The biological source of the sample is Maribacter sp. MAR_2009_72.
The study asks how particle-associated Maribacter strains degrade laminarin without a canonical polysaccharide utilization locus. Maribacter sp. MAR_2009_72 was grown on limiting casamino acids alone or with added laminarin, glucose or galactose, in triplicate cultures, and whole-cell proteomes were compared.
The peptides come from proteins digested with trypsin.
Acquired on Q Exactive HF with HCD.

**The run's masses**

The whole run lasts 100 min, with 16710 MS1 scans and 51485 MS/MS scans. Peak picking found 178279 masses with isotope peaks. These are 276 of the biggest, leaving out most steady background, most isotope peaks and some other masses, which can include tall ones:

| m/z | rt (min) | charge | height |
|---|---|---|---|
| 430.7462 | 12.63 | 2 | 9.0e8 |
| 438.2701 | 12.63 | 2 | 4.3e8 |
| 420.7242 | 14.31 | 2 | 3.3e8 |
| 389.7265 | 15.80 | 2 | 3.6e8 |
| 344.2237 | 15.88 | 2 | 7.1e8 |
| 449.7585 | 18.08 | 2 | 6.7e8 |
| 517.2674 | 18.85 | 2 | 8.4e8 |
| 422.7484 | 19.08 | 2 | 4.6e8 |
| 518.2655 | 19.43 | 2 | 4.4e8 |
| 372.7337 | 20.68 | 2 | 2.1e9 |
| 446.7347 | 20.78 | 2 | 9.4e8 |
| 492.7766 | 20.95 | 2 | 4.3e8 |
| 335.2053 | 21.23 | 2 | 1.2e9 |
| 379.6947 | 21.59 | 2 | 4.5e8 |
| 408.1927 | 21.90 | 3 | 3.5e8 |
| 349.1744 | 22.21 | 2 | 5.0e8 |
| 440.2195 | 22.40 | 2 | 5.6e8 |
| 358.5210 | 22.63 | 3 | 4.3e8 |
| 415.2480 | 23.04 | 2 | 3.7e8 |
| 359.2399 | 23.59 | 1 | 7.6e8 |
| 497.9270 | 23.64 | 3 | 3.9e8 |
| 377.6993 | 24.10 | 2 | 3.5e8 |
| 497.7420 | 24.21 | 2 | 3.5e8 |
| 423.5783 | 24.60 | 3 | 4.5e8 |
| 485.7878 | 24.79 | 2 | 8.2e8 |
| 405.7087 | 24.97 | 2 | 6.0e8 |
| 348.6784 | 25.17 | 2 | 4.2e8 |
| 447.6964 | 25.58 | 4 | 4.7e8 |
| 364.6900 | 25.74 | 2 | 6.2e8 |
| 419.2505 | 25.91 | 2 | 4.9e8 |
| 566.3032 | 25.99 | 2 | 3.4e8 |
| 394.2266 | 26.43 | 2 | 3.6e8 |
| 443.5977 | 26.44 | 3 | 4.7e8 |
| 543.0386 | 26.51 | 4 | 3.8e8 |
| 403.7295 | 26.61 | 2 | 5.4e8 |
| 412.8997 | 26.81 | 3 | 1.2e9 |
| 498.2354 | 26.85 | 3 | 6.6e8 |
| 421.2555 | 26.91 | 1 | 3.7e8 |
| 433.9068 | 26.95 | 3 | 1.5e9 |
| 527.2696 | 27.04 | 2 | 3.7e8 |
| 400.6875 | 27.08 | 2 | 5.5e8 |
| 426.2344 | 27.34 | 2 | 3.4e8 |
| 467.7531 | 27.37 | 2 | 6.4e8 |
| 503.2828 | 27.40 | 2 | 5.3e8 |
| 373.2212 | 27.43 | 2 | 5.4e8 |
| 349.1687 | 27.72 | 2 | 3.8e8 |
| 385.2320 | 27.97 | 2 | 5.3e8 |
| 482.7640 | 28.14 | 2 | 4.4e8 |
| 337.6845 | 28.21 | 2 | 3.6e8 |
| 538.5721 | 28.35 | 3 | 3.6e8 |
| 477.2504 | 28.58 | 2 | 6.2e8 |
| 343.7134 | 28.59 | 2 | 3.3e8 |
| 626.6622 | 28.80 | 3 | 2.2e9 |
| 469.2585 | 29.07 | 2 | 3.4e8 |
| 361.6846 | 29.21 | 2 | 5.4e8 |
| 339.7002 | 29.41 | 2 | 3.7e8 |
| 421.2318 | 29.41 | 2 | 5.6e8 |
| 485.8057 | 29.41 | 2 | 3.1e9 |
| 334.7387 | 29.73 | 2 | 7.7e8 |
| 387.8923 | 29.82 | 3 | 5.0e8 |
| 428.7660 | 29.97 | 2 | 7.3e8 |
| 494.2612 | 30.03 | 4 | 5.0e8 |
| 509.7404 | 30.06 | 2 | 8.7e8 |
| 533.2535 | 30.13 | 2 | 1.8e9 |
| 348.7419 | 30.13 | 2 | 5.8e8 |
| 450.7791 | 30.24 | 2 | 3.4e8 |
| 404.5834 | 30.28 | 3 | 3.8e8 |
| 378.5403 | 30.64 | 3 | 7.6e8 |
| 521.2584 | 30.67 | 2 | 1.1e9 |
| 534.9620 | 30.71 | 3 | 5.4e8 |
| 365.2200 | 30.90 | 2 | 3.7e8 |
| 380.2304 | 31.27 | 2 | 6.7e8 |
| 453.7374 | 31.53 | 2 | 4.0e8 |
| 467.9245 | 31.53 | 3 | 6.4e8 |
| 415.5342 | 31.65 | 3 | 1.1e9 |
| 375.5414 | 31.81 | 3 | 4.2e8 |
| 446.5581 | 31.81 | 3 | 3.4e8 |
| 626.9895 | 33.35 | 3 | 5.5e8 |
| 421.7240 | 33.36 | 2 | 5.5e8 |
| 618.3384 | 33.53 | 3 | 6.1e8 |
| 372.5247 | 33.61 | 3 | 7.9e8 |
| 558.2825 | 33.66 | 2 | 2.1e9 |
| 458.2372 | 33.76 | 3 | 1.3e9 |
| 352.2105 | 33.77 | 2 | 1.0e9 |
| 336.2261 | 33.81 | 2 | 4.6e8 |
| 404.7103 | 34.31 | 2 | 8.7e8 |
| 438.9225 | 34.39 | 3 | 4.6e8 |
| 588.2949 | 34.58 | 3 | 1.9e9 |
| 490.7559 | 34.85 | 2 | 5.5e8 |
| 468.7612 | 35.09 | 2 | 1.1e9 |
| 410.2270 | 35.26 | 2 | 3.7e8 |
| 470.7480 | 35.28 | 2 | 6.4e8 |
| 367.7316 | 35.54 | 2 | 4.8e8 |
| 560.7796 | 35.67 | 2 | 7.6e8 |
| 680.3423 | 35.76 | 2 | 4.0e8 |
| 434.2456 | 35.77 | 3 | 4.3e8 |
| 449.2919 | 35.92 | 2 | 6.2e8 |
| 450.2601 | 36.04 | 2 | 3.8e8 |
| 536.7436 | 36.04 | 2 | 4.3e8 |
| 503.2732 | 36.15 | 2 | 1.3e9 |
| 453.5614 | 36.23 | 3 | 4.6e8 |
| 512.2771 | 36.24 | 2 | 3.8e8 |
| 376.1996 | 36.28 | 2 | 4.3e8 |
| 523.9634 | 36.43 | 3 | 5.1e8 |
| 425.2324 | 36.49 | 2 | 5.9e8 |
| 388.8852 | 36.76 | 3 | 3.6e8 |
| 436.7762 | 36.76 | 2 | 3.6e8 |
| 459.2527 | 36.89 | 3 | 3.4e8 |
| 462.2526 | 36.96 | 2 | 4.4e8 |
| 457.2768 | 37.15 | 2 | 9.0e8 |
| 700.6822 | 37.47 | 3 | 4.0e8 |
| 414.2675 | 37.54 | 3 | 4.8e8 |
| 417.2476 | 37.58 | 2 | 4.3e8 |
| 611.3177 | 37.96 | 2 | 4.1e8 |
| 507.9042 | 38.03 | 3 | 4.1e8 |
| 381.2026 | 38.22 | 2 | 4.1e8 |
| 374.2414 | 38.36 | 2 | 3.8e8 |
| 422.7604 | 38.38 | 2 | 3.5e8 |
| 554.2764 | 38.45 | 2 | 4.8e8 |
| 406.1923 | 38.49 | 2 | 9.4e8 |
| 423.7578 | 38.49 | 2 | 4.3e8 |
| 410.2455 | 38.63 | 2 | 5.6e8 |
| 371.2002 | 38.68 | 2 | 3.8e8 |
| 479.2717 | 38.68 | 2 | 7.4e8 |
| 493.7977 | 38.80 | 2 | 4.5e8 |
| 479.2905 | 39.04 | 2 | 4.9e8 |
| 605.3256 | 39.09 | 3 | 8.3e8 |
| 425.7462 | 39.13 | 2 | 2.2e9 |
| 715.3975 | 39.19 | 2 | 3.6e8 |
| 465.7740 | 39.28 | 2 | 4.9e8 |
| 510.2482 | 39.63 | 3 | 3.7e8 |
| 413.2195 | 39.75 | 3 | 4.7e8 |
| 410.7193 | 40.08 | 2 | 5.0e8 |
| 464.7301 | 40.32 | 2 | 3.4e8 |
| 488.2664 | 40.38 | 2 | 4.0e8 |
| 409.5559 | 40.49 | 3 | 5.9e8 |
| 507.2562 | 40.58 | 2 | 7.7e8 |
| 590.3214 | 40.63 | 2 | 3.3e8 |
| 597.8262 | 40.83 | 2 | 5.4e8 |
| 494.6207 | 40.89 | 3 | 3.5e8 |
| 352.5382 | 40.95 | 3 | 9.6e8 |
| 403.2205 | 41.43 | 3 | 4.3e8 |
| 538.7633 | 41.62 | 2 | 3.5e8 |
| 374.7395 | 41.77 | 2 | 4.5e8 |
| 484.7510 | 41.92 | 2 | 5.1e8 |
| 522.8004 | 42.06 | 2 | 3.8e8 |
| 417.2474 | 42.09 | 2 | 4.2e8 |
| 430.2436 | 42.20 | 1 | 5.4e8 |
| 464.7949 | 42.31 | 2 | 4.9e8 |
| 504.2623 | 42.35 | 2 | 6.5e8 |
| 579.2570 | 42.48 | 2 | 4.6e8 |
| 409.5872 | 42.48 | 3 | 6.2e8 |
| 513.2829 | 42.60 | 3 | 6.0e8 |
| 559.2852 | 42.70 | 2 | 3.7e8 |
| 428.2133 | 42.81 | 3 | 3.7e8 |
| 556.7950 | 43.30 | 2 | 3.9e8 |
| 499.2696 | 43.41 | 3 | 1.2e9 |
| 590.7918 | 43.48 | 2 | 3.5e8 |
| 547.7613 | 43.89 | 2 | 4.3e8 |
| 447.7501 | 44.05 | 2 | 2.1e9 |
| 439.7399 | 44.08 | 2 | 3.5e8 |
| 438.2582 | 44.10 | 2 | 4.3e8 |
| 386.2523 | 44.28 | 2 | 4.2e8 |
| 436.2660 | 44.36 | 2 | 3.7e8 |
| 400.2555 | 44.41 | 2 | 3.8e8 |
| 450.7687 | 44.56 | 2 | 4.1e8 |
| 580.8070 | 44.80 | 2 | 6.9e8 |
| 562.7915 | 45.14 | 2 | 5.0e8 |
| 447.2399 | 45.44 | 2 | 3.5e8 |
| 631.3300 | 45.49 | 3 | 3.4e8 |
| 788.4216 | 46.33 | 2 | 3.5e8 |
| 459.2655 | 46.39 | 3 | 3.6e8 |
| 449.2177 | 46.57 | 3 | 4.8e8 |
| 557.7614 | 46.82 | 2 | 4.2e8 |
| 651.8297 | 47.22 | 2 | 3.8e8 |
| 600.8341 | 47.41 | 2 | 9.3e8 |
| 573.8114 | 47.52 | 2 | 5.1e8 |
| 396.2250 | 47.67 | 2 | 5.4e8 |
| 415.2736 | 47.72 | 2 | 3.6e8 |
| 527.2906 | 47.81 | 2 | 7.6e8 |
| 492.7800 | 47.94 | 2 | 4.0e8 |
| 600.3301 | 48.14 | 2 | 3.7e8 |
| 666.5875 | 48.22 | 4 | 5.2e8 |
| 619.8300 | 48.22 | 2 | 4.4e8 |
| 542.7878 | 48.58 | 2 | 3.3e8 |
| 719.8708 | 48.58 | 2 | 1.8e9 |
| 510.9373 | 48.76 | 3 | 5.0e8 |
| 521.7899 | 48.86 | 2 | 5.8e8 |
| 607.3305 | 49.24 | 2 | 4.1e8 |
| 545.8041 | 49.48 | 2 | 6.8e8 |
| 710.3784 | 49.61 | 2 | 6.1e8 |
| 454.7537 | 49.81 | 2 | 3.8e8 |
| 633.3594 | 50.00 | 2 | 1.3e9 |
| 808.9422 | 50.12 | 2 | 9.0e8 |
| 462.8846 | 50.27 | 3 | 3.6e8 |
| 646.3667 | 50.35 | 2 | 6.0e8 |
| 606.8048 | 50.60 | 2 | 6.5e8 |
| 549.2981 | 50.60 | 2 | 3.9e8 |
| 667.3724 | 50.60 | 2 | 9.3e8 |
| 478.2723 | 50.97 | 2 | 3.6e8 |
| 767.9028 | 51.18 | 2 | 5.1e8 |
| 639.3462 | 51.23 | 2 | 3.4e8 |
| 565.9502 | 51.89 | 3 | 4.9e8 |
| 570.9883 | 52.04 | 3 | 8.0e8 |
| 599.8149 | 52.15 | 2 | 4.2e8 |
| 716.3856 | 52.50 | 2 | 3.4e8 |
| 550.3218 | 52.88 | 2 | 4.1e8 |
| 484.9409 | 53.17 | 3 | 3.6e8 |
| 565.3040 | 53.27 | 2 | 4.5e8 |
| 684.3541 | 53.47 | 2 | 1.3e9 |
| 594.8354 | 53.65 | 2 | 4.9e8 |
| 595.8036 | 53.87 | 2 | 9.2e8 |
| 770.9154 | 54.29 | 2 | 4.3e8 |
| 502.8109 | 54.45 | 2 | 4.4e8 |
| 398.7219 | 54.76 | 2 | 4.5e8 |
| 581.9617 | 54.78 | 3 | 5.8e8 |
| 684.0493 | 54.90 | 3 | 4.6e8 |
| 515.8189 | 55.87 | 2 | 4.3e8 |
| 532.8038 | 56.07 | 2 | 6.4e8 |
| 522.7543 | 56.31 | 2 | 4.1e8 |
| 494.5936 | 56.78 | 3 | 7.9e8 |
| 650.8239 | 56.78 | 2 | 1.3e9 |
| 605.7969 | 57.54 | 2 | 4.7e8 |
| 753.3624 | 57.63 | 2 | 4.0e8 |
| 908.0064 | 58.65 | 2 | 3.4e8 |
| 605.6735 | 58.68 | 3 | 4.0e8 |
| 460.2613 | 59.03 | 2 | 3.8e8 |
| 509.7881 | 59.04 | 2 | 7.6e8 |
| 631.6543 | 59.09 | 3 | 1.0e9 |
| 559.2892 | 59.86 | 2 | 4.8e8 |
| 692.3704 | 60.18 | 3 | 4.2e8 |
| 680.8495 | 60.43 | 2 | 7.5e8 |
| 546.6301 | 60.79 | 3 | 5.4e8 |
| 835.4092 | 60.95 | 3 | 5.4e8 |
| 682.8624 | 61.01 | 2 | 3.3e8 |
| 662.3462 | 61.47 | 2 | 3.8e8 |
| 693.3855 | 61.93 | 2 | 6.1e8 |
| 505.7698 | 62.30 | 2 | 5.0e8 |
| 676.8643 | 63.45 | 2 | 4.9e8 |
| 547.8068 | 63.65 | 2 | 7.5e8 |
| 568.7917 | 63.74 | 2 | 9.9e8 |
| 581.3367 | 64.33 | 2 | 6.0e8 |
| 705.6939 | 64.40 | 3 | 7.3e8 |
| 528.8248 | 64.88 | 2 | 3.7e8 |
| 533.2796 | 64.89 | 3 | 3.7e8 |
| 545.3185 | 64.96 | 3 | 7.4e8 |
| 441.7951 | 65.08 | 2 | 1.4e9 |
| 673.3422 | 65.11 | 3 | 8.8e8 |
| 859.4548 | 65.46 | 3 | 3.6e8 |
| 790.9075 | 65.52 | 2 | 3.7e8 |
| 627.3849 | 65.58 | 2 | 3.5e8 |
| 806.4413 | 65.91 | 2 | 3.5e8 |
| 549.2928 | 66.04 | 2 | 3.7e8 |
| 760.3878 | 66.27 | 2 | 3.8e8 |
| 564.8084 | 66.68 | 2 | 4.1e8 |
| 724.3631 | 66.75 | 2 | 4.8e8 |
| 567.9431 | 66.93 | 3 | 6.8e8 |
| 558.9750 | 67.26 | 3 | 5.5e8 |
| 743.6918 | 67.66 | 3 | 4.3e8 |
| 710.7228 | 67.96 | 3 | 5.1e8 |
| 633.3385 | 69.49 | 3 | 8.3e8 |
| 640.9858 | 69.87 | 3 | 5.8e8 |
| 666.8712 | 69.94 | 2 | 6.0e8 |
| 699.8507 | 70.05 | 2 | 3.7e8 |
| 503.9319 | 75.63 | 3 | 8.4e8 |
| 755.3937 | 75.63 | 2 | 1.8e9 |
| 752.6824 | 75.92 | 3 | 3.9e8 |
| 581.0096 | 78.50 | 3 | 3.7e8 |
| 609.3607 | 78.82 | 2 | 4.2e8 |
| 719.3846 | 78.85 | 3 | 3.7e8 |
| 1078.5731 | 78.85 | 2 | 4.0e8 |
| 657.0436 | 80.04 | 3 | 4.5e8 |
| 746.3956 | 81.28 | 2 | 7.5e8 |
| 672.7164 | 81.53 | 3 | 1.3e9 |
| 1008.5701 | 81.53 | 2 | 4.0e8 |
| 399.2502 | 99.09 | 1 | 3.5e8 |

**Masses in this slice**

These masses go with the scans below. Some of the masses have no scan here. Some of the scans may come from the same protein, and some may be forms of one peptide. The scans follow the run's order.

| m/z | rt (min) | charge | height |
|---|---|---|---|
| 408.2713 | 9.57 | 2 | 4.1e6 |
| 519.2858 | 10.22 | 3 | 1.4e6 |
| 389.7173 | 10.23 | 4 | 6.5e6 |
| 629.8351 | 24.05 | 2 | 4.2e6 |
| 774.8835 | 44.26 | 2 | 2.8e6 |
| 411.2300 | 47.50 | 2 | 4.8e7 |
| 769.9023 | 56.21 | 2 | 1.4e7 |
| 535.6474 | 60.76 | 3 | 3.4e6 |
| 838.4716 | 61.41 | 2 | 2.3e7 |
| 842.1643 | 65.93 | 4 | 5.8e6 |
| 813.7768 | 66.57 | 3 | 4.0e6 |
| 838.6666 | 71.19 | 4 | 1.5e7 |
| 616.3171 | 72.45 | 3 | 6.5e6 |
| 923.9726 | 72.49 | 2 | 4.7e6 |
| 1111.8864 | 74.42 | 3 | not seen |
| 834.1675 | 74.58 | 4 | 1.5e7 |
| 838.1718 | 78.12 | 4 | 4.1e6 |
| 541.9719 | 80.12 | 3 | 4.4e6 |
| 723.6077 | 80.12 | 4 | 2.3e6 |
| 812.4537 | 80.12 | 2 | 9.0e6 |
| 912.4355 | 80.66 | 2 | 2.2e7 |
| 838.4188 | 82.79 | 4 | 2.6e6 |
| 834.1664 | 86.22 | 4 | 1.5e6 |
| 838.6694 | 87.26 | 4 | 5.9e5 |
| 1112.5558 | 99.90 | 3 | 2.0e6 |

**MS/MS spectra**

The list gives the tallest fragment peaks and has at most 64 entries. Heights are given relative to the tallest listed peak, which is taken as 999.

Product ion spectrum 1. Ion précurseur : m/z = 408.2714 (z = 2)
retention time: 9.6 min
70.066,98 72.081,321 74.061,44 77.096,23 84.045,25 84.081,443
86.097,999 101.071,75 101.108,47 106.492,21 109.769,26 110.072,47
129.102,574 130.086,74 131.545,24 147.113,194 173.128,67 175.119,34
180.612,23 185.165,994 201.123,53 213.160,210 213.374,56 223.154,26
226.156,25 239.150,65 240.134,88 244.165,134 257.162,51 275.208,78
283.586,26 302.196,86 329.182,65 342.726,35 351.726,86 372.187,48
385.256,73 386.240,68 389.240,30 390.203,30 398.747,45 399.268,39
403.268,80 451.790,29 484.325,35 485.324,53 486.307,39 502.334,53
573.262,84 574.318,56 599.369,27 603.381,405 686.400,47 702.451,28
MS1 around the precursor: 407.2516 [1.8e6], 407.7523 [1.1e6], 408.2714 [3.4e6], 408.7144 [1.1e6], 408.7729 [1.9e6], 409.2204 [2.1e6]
First choice: LVTVQKK
Match confidence: 99%
Ions assigned: 147.11: y1, 275.21: y2, 403.27: y3, 502.33: y4, 603.38: y5, 302.20: y5^2, 702.45: y6, 351.73: y6^2, 213.16: b2, 129.10: y1-H2O, 130.09: y1-NH3, 385.26: y3-H2O, 386.24: y3-NH3, 484.33: y4-H2O, 342.73: y6-H2O^2, 185.17: a2, 399.27: prec-H2O^2, 173.13: int(VT-CO), 201.12: int(VT), 257.16: int(QK), 329.18: int(TVQ), 72.08: immonium V, 74.06: immonium T, 84.05: immonium Q-NH3, 84.08: immonium K-NH3, 86.10: immonium L/I, 101.07: immonium Q, 101.11: immonium K

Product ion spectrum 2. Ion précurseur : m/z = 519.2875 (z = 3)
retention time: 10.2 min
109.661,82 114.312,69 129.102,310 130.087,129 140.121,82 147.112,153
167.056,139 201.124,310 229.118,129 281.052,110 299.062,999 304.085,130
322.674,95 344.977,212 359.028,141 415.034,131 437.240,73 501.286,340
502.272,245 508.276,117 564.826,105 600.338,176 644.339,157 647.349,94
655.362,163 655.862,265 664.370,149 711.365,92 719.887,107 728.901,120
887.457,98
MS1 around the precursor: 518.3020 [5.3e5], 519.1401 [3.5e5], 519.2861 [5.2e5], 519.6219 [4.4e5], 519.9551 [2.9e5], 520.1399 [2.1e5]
First choice: VEQAIKDKPQTGNK
Match confidence: 99%
Ions assigned: 147.11: y1, 644.34: y6, 322.67: y6^2, 887.46: y8, 508.28: y9^2, 564.83: y10^2, 600.34: y11^2, 664.37: y12^2, 728.90: y13^2, 229.12: b2, 129.10: y1-H2O, 130.09: y1-NH3, 655.36: y12-H2O^2, 655.86: y12-NH3^2, 719.89: y13-H2O^2, 201.12: a2

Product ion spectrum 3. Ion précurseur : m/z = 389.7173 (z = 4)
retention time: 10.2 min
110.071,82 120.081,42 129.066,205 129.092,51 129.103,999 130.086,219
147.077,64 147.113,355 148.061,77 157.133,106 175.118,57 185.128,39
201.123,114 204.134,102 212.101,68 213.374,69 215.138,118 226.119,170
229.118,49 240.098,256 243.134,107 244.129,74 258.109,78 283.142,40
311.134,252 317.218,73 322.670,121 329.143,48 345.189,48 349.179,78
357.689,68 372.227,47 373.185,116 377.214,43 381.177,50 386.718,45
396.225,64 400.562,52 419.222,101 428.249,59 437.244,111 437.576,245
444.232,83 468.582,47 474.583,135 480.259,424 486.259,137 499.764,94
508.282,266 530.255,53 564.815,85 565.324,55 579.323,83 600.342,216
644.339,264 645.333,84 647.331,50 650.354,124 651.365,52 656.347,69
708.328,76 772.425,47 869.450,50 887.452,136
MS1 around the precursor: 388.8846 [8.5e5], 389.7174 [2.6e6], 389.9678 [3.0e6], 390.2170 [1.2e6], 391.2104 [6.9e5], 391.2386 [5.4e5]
Same neutral mass as scan 2, at another charge and at about the same time. Recurring here: scan 2's b2, y1, y6, y6^2, y8, y9^2, y10^2 and y11^2.
First choice: VEQAIKDKPQTGNK
Match confidence: 99%
Ions assigned: 147.11: y1, 419.22: y4, 644.34: y6, 322.67: y6^2, 772.43: y7, 386.72: y7^2, 887.45: y8, 444.23: y8^2, 508.28: y9^2, 564.82: y10^2, 600.34: y11^2, 400.56: y11^3, 486.26: y13^3, 229.12: b2, 129.10: y1-H2O, 130.09: y1-NH3, 244.13: y2-NH3, 530.26: y5-NH3, 869.45: y8-H2O, 499.76: y9-NH3^2, 201.12: a2, 311.13: int(EQA-H2O), 329.14: int(EQA), 372.23: int(KDK), 428.25: int(AIKD)

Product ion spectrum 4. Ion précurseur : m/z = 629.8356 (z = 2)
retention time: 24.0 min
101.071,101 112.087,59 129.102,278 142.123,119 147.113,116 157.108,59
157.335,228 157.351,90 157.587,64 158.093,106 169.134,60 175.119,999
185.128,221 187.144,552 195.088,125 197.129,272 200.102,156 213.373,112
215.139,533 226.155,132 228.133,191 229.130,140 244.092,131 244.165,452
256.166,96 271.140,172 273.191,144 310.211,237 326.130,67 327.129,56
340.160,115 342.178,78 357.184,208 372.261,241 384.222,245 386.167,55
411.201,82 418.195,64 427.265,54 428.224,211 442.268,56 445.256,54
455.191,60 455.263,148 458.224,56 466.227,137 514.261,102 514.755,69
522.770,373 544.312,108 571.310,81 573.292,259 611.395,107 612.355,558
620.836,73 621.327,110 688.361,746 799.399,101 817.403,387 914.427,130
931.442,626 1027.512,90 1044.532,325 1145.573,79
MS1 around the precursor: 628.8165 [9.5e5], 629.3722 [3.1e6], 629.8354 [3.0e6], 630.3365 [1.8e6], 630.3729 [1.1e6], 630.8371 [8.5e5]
First choice: LTLNEGSGDKPK
Match confidence: 99%
Ions assigned: 147.11: y1, 244.17: y2, 372.26: y3, 544.31: y5, 688.36: y7, 817.40: y8, 931.44: y9, 466.23: y9^2, 1044.53: y10, 522.77: y10^2, 1145.57: y11, 573.29: y11^2, 215.14: b2, 442.27: b4, 571.31: b5, 129.10: y1-H2O, 226.16: y2-H2O, 799.40: y8-H2O, 914.43: y9-NH3, 1027.51: y10-NH3, 514.26: y10-NH3^2, 197.13: b2-H2O, 310.21: b3-H2O, 187.14: a2, 620.84: prec-H2O^2, 621.33: prec-NH3^2, 228.13: int(LN), 244.09: int(NE), 458.22: int(TLNE)

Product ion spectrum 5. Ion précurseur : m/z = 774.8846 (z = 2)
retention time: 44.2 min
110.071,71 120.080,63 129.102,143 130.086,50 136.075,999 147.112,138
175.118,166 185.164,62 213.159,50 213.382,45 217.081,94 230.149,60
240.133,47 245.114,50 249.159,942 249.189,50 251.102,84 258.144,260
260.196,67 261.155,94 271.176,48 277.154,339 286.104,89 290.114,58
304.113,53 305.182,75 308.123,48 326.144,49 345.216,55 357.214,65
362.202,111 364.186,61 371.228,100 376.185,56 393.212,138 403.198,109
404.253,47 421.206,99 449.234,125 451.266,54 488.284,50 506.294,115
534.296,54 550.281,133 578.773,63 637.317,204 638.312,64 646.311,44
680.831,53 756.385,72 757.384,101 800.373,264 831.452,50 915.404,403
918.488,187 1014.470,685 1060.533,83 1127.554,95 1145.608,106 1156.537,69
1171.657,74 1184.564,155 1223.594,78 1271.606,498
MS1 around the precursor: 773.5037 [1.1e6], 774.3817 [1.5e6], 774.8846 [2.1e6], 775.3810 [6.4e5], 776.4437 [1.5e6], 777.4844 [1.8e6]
First choice: LYSGIVDYSTSTNK with an M+1 precursor
Match confidence: 99%
Ions assigned: 147.11: y1, 261.16: y2, 362.20: y3, 449.23: y4, 550.28: y5, 637.32: y6, 800.37: y7, 915.40: y8, 1014.47: y9, 1127.55: y10, 1271.61: y12, 277.15: b2, 364.19: b3, 421.21: b4, 534.30: b5, 129.10: y1-H2O, 130.09: y1-NH3, 403.20: b4-H2O, 249.16: a2, 393.21: a4, 506.29: a5, 185.16: int(IV-CO), 213.16: int(IV), 240.13: int(SGI-H2O), 251.10: int(YS), 258.14: int(SGI), 290.11: int(YSG-H2O), 308.12: int(YSG), 357.21: int(SGIV), 136.08: immonium Y

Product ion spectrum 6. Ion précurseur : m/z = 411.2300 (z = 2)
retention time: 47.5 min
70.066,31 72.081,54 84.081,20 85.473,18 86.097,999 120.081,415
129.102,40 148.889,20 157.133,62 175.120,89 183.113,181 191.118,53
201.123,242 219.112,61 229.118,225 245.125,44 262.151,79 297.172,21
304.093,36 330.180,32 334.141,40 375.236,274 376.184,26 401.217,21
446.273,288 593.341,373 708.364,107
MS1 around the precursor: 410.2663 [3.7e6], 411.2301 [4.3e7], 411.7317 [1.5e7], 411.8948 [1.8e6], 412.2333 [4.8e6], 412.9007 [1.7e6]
First choice: LDFALSR
Match confidence: 99%
Ions assigned: 175.12: y1, 262.15: y2, 375.24: y3, 446.27: y4, 593.34: y5, 297.17: y5^2, 708.36: y6, 229.12: b2, 376.18: b3, 245.13: y2-NH3, 201.12: a2, 191.12: int(FA-CO), 219.11: int(FA), 334.14: int(DFA), 86.10: immonium L/I, 120.08: immonium F

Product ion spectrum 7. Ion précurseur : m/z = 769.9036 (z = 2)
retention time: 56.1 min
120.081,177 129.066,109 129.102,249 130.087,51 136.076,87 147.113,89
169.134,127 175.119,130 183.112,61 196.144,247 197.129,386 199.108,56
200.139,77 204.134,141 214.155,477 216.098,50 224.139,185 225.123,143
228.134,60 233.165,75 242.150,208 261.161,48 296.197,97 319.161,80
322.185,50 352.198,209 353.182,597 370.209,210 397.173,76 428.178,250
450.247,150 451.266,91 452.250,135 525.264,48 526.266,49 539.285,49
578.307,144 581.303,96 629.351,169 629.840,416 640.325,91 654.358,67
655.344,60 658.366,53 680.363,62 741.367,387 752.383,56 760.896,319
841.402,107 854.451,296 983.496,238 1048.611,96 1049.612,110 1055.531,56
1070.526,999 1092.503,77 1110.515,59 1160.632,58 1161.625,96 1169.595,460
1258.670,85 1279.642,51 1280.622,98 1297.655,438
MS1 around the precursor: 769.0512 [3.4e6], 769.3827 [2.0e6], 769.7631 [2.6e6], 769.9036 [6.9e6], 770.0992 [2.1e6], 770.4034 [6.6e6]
First choice: unknown

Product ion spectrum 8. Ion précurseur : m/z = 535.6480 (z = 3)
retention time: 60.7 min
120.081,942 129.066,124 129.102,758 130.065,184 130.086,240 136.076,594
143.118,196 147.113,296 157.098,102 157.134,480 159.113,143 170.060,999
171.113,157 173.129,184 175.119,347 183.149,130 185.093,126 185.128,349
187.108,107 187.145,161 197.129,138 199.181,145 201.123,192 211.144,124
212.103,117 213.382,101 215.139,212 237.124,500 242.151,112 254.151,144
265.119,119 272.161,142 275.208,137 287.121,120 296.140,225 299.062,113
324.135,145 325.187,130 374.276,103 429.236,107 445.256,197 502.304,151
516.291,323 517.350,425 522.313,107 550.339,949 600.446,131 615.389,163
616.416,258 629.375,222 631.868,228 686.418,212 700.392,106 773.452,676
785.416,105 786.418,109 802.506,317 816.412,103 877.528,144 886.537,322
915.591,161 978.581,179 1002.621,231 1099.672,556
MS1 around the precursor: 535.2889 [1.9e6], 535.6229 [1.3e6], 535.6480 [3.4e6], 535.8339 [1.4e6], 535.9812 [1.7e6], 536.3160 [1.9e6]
First choice: AGLTYPSISDLIVKK
Match confidence: 99%
Ions assigned: 147.11: y1, 275.21: y2, 374.28: y3, 600.45: y5, 802.51: y7, 915.59: y8, 1002.62: y9, 1099.67: y10, 550.34: y10^2, 631.87: y11^2, 129.07: b2, 242.15: b3, 129.10: y1-H2O, 130.09: y1-NH3, 325.19: b4-H2O, 785.42: b8-H2O, 254.15: int(GLT-H2O), 272.16: int(GLT), 429.24: int(ISDL), 136.08: immonium Y

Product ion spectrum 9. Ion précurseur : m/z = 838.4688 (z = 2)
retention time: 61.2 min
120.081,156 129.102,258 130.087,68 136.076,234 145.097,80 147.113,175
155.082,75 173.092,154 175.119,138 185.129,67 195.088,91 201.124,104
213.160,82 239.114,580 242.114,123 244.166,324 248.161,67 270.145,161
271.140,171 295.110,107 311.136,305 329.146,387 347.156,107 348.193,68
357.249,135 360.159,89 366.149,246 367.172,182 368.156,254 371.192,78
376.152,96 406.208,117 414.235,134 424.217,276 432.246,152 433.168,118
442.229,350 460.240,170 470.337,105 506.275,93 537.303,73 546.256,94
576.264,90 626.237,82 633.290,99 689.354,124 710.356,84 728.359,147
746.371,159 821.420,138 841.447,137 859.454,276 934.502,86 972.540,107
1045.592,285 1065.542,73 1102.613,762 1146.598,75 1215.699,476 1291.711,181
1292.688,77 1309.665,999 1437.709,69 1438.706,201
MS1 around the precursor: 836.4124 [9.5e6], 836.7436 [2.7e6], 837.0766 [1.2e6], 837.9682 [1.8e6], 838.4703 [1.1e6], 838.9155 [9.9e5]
First choice: ATSSIIGPYDTVILPK with an M+1 precursor
Match confidence: 99%
Ions assigned: 147.11: y1, 244.17: y2, 357.25: y3, 470.34: y4, 1045.59: y9, 1102.61: y10, 1215.70: y11, 173.09: b2, 347.16: b4, 460.24: b5, 129.10: y1-H2O, 130.09: y1-NH3, 155.08: b2-H2O, 242.11: b3-H2O, 329.15: b4-H2O, 442.23: b5-H2O, 145.10: a2, 432.25: a5, 376.15: int(PYD), 433.17: int(GPYD), 576.26: int(PYDTV), 689.35: int(PYDTVI), 136.08: immonium Y

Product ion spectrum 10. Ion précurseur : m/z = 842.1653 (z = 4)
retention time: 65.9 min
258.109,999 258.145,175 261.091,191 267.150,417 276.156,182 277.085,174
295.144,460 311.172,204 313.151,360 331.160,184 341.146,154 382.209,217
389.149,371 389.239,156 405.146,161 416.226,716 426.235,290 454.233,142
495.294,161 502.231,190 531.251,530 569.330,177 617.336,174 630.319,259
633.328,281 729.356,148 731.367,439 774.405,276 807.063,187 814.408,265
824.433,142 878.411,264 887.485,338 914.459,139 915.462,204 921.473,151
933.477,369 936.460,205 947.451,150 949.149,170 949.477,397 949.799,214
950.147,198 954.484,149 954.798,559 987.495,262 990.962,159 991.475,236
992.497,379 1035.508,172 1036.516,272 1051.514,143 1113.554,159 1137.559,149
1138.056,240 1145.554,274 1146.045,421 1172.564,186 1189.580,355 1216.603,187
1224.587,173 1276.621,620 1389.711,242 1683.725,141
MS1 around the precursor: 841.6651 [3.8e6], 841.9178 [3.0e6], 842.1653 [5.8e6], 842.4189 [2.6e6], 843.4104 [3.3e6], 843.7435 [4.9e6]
First choice: VLNDKFGIEEALM[Oxidation]TTVHATTATQM[Oxidation]TVDGPSR
Match confidence: 90%
Ions assigned: 416.23: y4, 531.25: y5, 630.32: y6, 731.37: y7, 878.41: y8, 774.41: b7, 887.49: b8, 1216.60: b11, 1035.51: b29^3, 814.41: y8-CH4SO, 936.46: y18-H2O^2, 949.48: b17-NH3^2

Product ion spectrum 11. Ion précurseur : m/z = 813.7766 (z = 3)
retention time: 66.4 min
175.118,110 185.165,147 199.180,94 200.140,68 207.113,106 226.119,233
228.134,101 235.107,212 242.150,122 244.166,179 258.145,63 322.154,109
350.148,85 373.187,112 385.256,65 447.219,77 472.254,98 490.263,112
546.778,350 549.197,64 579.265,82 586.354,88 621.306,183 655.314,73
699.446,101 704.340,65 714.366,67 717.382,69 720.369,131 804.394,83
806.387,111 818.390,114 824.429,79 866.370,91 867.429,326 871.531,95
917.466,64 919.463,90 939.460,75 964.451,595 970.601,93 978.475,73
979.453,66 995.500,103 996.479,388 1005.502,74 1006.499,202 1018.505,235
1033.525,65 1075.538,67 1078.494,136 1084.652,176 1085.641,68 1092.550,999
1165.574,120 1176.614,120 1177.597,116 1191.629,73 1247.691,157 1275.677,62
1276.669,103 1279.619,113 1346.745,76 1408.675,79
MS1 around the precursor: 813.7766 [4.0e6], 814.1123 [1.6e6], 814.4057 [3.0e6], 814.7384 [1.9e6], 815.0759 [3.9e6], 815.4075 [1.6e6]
First choice: TKITAAITAVGGYVPQFVMTNQK with an M+1 precursor
Match confidence: 99%
Ions assigned: 490.26: y4, 621.31: y5, 720.37: y6, 867.43: y7, 995.50: y8, 1092.55: y9, 546.78: y9^2, 1191.63: y10, 586.35: b6, 699.45: b7, 871.53: b9, 970.60: b10, 1084.65: b12, 1247.69: b13, 1346.75: b14, 258.15: y2-NH3, 472.25: y4-H2O, 978.48: y8-NH3, 1075.54: y9-NH3, 228.13: int(AVG), 373.19: int(PQF)

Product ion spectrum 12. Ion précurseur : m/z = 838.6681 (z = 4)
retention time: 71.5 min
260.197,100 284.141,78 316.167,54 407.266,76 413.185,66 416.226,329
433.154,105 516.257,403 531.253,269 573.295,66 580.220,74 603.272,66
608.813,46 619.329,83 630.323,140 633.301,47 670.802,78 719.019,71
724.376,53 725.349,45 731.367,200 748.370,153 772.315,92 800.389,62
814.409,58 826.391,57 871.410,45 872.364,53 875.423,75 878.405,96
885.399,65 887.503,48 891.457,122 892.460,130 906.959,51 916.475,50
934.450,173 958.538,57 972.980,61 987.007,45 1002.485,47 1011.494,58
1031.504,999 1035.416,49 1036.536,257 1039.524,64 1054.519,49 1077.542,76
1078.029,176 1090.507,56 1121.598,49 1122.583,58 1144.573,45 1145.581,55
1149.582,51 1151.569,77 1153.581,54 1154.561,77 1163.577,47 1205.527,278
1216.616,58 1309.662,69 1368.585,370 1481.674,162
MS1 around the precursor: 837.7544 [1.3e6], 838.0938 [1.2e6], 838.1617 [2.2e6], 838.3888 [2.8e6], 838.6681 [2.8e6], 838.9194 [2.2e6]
First choice: VLNDKFGIEEALMTTVHATTATQM[Oxidation]TVDGPSR with an M+2 precursor
Match confidence: 85%
Ions assigned: 416.23: y4, 531.25: y5, 630.32: y6, 731.37: y7, 878.41: y8, 887.50: b8, 1145.58: b10, 573.30: b10^2, 1216.62: b11, 608.81: b11^2, 814.41: y8-CH4SO, 1077.54: b20-H2O^2, 1078.03: b20-NH3^2, 1163.58: b22-H2O^2, 316.17: int(ALM)

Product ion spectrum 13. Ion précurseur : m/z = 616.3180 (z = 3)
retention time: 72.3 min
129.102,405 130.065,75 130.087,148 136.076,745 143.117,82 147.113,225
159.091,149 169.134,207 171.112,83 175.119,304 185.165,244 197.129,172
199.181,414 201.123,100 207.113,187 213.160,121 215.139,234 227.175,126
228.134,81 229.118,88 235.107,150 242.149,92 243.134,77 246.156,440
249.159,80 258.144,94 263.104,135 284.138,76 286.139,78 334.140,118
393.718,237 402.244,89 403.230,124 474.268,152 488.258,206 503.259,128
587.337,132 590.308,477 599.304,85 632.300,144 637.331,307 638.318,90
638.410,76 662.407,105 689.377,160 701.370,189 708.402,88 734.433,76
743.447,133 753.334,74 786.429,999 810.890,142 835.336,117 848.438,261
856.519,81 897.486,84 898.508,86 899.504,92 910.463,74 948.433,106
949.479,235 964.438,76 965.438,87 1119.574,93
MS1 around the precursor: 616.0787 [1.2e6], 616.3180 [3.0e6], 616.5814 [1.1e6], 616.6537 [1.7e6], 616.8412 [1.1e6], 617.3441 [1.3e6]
First choice: FDALSDGELLPVGMQVR
Match confidence: 99%
Ions assigned: 175.12: y1, 402.24: y3, 590.31: y5, 689.38: y6, 786.43: y7, 393.72: y7^2, 263.10: b2, 334.14: b3, 948.43: b9, 235.11: a2

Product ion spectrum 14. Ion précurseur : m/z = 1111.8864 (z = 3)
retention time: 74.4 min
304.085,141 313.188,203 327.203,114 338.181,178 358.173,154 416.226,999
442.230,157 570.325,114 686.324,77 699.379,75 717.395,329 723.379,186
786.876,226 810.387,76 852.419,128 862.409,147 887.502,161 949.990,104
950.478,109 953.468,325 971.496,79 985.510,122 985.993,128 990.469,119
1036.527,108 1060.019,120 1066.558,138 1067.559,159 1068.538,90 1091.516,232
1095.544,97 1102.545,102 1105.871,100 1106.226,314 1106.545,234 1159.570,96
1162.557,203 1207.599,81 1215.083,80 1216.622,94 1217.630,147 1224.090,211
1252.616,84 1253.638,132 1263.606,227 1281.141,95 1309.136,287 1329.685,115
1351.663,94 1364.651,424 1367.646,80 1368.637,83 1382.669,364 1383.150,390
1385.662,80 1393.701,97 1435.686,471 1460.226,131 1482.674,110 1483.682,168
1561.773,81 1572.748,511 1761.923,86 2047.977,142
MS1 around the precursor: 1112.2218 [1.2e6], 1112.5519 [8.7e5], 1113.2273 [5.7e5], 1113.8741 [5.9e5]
Relative to scan 10, the neutral mass is about 31.99 Da lighter. Recurring here: scan 10's b8, b11 and y4.
First choice: VLNDKFGIEEALMTTVHATTATQMTVDGPSR
Match confidence: 99%
Ions assigned: 416.23: y4, 862.41: y8, 990.47: y9, 1091.52: y10, 1162.56: y11, 1263.61: y12, 1364.65: y13, 1435.69: y14, 1572.75: y15, 786.88: y15^2, 1159.57: y22^2, 1224.09: y23^2, 1309.14: y25^2, 1382.67: y26^2, 327.20: b3, 442.23: b4, 570.33: b5, 717.40: b6, 887.50: b8, 1216.62: b11, 1761.92: b16, 949.99: b17^2, 985.51: b18^2, 1215.08: y23-H2O^2, 699.38: b6-H2O, 1393.70: b26-NH3^2, 338.18: int(TVH), 358.17: int(NDK)

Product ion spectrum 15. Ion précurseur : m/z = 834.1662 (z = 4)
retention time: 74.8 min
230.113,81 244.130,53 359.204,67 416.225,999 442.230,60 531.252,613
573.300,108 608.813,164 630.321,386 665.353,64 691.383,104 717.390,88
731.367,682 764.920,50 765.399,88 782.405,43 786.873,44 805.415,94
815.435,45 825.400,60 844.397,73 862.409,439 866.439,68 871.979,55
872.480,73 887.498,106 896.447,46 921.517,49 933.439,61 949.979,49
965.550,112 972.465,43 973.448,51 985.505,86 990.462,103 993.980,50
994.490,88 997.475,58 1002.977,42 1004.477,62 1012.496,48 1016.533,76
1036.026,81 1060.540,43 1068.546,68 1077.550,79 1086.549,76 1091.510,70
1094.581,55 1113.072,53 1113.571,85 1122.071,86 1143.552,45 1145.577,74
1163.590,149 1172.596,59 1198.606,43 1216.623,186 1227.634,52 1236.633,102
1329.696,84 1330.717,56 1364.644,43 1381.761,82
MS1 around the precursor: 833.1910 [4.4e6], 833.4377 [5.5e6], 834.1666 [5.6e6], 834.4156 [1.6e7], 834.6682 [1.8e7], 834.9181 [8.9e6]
Same neutral mass as scan 14, at another charge and at about the same time. Recurring here: that scan's b17^2, b18^2, y4, y8, y9, y10, y13 and y15^2.
First choice: VLNDKFGIEEALMTTVHATTATQMTVDGPSR
Match confidence: 99%
Ions assigned: 359.20: y3, 416.23: y4, 531.25: y5, 630.32: y6, 731.37: y7, 862.41: y8, 990.46: y9, 1091.51: y10, 1364.64: y13, 786.87: y15^2, 1002.98: y19^2, 442.23: b4, 717.39: b6, 887.50: b8, 1016.53: b9, 1145.58: b10, 573.30: b10^2, 1216.62: b11, 608.81: b11^2, 1329.70: b12, 665.35: b12^2, 949.98: b17^2, 985.51: b18^2, 1036.03: b19^2, 1086.55: b20^2, 1122.07: b21^2, 1172.60: b22^2, 1236.63: b23^2, 844.40: y8-H2O, 972.47: y9-H2O, 973.45: y9-NH3, 993.98: y19-H2O^2, 1198.61: b11-H2O, 1077.55: b20-H2O^2, 1113.07: b21-H2O^2, 1113.57: b21-NH3^2, 1163.59: b22-H2O^2, 1227.63: b23-H2O^2, 230.11: int(TQ), 244.13: int(DK), 994.49: y19-H2O^2 M+1

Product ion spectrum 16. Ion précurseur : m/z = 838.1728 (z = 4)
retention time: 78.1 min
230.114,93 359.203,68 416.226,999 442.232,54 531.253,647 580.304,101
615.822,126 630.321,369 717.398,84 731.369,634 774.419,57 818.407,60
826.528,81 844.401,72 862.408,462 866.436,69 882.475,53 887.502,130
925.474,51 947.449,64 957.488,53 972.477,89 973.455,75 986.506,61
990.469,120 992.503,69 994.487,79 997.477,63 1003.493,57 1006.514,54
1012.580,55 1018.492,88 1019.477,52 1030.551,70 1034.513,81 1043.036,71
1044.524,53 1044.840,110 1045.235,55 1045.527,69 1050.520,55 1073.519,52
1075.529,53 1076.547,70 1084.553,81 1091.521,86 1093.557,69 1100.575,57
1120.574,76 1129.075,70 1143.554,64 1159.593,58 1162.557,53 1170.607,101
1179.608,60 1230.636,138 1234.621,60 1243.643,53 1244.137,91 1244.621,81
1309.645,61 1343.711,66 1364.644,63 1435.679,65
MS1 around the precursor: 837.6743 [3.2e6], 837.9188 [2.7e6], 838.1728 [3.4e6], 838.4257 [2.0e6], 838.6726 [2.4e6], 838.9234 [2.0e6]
Against scan 10, the neutral mass is about 15.97 Da lighter. Shared peaks include that scan's b7, b8, y4, y5, y6 and y7.
First choice: VLNDKFGIEEALM[Oxidation]TTVHATTATQMTVDGPSR
Match confidence: 90%
Ions assigned: 359.20: y3, 416.23: y4, 531.25: y5, 630.32: y6, 731.37: y7, 862.41: y8, 990.47: y9, 1091.52: y10, 1162.56: y11, 1364.64: y13, 1435.68: y14, 442.23: b4, 717.40: b6, 774.42: b7, 887.50: b8, 1244.62: b23^2, 844.40: y8-H2O, 973.46: y9-NH3, 1073.52: y10-H2O, 230.11: int(TQ)

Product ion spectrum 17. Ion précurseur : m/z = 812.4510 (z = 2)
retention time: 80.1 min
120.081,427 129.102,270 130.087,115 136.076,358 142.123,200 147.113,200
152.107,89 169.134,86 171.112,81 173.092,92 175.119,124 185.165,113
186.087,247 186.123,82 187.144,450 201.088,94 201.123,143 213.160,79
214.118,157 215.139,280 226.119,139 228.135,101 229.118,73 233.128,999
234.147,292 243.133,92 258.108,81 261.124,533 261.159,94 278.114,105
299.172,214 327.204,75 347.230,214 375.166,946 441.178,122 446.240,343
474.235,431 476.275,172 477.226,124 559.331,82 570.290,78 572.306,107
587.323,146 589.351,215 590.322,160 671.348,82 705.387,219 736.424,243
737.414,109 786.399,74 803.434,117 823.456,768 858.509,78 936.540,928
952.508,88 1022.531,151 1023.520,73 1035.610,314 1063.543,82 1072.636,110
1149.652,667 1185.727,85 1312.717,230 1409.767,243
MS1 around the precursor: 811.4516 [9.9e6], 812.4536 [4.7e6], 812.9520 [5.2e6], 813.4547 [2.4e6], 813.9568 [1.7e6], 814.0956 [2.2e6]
First choice: LTPYNVLSFLEISK
Match confidence: 99%
Ions assigned: 147.11: y1, 234.15: y2, 347.23: y3, 476.28: y4, 589.35: y5, 736.42: y6, 823.46: y7, 936.54: y8, 1035.61: y9, 1149.65: y10, 1312.72: y11, 1409.77: y12, 705.39: y12^2, 215.14: b2, 129.10: y1-H2O, 130.09: y1-NH3, 187.14: a2, 185.17: int(VL-CO), 186.12: int(NV-CO), 201.12: int(LS), 213.16: int(VL), 214.12: int(NV), 233.13: int(PY-CO), 243.13: int(LE), 261.12: int(PY), 261.16: int(FL), 278.11: int(YN), 327.20: int(NVL), 375.17: int(PYN), 474.24: int(PYNV), 587.32: int(PYNVL), 120.08: immonium F, 136.08: immonium Y

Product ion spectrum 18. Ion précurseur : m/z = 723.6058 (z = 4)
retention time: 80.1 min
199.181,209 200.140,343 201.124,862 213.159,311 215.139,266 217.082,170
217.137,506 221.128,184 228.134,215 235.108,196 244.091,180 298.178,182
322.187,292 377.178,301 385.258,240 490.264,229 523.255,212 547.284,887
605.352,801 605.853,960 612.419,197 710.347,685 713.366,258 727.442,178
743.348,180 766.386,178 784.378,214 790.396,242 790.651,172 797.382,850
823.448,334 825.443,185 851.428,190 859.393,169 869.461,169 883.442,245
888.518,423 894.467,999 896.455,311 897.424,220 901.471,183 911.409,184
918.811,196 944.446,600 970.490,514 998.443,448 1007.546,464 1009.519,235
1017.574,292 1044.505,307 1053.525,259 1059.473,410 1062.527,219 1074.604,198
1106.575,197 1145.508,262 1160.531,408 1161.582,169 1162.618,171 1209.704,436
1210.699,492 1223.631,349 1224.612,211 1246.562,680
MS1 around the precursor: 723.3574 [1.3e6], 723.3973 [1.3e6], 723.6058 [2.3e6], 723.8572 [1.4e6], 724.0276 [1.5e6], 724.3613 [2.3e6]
First choice: unassigned

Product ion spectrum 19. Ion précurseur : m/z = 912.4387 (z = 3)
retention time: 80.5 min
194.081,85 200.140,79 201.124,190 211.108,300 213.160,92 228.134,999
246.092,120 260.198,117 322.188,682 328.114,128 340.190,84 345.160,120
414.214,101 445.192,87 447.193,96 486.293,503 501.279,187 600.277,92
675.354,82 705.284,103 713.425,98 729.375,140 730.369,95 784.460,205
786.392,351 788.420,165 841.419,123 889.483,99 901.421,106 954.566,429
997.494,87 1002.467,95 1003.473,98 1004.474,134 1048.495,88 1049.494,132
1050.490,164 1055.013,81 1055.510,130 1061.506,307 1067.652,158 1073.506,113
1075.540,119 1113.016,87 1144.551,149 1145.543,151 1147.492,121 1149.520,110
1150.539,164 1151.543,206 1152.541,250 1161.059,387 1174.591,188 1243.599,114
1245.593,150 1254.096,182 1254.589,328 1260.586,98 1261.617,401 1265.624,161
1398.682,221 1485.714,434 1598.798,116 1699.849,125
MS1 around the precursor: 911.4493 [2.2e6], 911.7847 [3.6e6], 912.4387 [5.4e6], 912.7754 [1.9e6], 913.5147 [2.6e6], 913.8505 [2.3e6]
First choice: VQWPDDFFTISHSLGYQLYDFR with an M+1 precursor
Match confidence: 99%
Ions assigned: 322.19: y2, 600.28: y4, 841.42: y6, 1061.51: y8, 1174.59: y9, 1261.62: y10, 1398.68: y11, 1485.71: y12, 1598.80: y13, 1699.85: y14, 997.49: y16^2, 1055.01: y17^2, 1161.06: y19^2, 1254.10: y20^2, 228.13: b2, 414.21: b3, 1152.54: y19-NH3^2, 211.11: b2-NH3, 1002.47: b17-H2O^2, 200.14: a2, 201.12: int(IS), 328.11: int(PDD), 1055.51: y17^2 M+1, 1254.59: y20^2 M+1

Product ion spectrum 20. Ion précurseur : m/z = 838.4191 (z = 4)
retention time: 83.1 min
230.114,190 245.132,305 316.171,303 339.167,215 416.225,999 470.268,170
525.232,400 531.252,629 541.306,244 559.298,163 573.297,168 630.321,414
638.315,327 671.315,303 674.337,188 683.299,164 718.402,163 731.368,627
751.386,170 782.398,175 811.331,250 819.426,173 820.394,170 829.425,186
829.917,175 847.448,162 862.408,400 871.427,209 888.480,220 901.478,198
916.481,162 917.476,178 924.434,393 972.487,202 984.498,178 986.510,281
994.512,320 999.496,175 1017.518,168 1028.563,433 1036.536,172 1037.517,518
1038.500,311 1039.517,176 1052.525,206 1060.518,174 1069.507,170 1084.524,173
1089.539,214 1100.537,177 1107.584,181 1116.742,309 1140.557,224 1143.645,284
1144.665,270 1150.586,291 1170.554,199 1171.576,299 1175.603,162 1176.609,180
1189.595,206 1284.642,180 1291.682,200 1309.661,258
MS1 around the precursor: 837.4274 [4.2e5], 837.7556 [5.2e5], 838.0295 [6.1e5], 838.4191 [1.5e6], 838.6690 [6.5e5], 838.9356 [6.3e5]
First choice: VLNDKFGIEEALM[Oxidation]TTVHATTATQMTVDGPSR with an M+1 precursor
Match confidence: 40%
Next best: VLN[Deamidated]DKFGIEEALM[Oxidation]TTVHATTATQMTVDGPSR - 20%
Ions assigned, assuming the first: 416.23: y4, 531.25: y5, 630.32: y6, 731.37: y7, 862.41: y8, 573.30: b10^2, 984.50: b18-H2O^2

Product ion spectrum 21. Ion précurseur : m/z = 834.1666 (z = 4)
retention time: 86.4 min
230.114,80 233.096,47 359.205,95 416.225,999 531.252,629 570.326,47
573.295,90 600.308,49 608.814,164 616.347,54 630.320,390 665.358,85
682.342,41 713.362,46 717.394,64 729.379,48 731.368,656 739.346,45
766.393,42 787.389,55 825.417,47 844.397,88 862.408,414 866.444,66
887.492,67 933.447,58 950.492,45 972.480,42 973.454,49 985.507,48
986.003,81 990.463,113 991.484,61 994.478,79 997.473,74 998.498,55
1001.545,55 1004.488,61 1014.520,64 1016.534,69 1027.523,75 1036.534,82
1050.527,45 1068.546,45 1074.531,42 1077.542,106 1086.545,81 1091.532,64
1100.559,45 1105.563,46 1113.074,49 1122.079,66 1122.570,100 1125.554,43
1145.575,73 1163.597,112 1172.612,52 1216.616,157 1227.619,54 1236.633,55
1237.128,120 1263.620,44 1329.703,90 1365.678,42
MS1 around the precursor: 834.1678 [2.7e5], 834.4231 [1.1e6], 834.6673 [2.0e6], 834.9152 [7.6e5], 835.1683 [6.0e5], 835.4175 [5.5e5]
The same neutral mass as scan 14, at another charge, but 12 min later. Shared peaks include that scan's b8, b11, b18^2, y4, y8, y9, y10 and y12.
First choice: VLNDKFGIEEALMTTVHATTATQMTVDGPSR
Match confidence: 99%
Ions assigned: 359.21: y3, 416.23: y4, 531.25: y5, 630.32: y6, 731.37: y7, 862.41: y8, 990.46: y9, 1091.53: y10, 1263.62: y12, 570.33: b5, 717.39: b6, 887.49: b8, 1016.53: b9, 1145.58: b10, 573.30: b10^2, 1216.62: b11, 608.81: b11^2, 1329.70: b12, 665.36: b12^2, 985.51: b18^2, 1086.55: b20^2, 1122.08: b21^2, 1172.61: b22^2, 1236.63: b23^2, 713.36: y7-H2O, 844.40: y8-H2O, 973.45: y9-NH3, 994.48: y19-NH3^2, 1050.53: y20-H2O^2, 600.31: b11-NH3^2, 1027.52: b19-NH3^2, 1077.54: b20-H2O^2, 1113.07: b21-H2O^2, 1163.60: b22-H2O^2, 1227.62: b23-H2O^2, 230.11: int(TQ), 233.10: int(MT), 986.00: b18^2 M+1, 1237.13: b23^2 M+1

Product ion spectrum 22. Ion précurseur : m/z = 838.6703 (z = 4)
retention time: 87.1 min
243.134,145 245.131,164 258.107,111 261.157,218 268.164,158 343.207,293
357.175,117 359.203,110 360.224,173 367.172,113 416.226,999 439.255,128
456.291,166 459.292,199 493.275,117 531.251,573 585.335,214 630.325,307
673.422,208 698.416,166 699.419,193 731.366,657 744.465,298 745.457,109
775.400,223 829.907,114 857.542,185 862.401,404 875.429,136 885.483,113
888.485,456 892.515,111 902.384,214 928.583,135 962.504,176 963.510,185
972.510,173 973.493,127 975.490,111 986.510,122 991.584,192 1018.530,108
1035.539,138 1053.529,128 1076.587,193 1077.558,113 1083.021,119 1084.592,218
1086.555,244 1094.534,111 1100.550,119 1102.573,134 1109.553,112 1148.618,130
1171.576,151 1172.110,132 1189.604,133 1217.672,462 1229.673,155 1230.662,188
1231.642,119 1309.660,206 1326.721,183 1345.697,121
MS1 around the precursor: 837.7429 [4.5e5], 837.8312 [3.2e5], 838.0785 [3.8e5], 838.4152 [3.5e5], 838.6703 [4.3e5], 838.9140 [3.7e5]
First choice: VLNDKFGIEEALM[Oxidation]TTVHATTATQMTVDGPSR with an M+2 precursor
Match confidence: 50%
Ions assigned: 359.20: y3, 416.23: y4, 531.25: y5, 630.33: y6, 731.37: y7, 862.40: y8, 1094.53: b20^2, 1171.58: b22-H2O^2

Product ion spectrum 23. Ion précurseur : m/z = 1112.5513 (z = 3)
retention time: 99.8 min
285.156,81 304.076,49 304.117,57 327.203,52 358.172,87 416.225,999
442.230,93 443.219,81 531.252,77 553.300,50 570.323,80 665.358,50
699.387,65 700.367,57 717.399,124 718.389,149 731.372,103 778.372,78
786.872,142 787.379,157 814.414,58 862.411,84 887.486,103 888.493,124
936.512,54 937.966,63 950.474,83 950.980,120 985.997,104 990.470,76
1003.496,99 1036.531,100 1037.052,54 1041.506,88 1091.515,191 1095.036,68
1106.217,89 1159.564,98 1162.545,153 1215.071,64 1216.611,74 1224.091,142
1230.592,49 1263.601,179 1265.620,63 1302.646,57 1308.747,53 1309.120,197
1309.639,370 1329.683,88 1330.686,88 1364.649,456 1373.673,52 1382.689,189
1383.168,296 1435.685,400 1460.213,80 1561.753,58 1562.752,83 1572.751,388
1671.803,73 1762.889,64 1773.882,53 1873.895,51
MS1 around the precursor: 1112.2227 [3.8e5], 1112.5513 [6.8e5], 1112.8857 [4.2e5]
First choice: VLN[Deamidated]DKFGIEEALMTTVHATTATQMTVDGPSR with an M+1 precursor
Match confidence: 60%
Next best: VLNDKFGIEEALMTTVHATTATQMTVDGPSR with an M+2 precursor - 25%
Ions assigned, assuming the first: 416.23: y4, 531.25: y5, 731.37: y7, 862.41: y8, 990.47: y9, 1091.52: y10, 1162.55: y11, 1263.60: y12, 1364.65: y13, 1435.69: y14, 1572.75: y15, 786.87: y15^2, 1671.80: y16, 1873.90: y18, 1095.04: y21^2, 1159.56: y22^2, 1224.09: y23^2, 1309.12: y25^2, 1382.69: y26^2, 1561.75: y29^2, 443.22: b4, 718.39: b6, 888.49: b8, 1330.69: b12, 1562.75: b14, 1762.89: b16, 950.47: b17^2, 986.00: b18^2, 1036.53: b19^2, 1302.65: b24^2, 1460.21: b27^2, 778.37: y15-NH3^2, 1215.07: y23-H2O^2, 1373.67: y26-H2O^2, 553.30: b5-H2O, 700.37: b6-H2O, 1106.22: prec-H2O^3, 787.38: y15^2 M+1, 950.98: b17^2 M+1

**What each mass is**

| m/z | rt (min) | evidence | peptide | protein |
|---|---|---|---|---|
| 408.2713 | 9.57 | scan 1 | LVTVQKK | - |
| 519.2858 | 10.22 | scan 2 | VEQAIKDKPQTGNK | - |
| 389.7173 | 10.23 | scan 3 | VEQAIKDKPQTGNK | - |
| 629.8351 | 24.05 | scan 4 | LTLNEGSGDKPK | - |
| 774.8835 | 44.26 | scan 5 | LYSGIVDYSTSTNK with an M+1 precursor | - |
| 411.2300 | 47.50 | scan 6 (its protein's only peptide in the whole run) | LDFALSR | Aromatic hydrocarbon degradation protein (A0A223V1L1) (rests on one peptide) |
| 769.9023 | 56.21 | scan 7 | not assigned | - |
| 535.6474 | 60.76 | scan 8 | AGLTYPSISDLIVKK | - |
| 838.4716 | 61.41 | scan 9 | ATSSIIGPYDTVILPK with an M+1 precursor | - |
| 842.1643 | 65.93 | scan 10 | VLNDKFGIEEALM[Oxidation]TTVHATTATQM[Oxidation]TVDGPSR | - |
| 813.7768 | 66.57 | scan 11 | TKITAAITAVGGYVPQFVMTNQK with an M+1 precursor | - |
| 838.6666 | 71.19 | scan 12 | VLNDKFGIEEALMTTVHATTATQM[Oxidation]TVDGPSR with an M+2 precursor | - |
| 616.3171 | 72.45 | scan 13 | FDALSDGELLPVGMQVR | - |
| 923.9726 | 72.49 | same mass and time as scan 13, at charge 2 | FDALSDGELLPVGMQVR | - |
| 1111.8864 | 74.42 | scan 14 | VLNDKFGIEEALMTTVHATTATQMTVDGPSR | - |
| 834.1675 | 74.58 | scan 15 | VLNDKFGIEEALMTTVHATTATQMTVDGPSR | - |
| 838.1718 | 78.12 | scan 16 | VLNDKFGIEEALM[Oxidation]TTVHATTATQMTVDGPSR | - |
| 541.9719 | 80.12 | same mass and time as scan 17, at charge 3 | LTPYNVLSFLEISK | - |
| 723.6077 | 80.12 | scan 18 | not assigned | - |
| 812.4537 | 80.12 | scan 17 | LTPYNVLSFLEISK | - |
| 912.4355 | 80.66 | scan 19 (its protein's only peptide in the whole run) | VQWPDDFFTISHSLGYQLYDFR with an M+1 precursor | a variant or close relative of POTRA domain-containing protein (A0ABU7INV7) (rests on one peptide) |
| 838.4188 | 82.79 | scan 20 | VLNDKFGIEEALM[Oxidation]TTVHATTATQMTVDGPSR with an M+1 precursor (only a guess) | - |
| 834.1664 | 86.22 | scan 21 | VLNDKFGIEEALMTTVHATTATQMTVDGPSR | - |
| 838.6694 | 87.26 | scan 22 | VLNDKFGIEEALM[Oxidation]TTVHATTATQMTVDGPSR with an M+2 precursor (uncertain) | - |
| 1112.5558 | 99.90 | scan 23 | VLN[Deamidated]DKFGIEEALMTTVHATTATQMTVDGPSR with an M+1 precursor (uncertain) | - |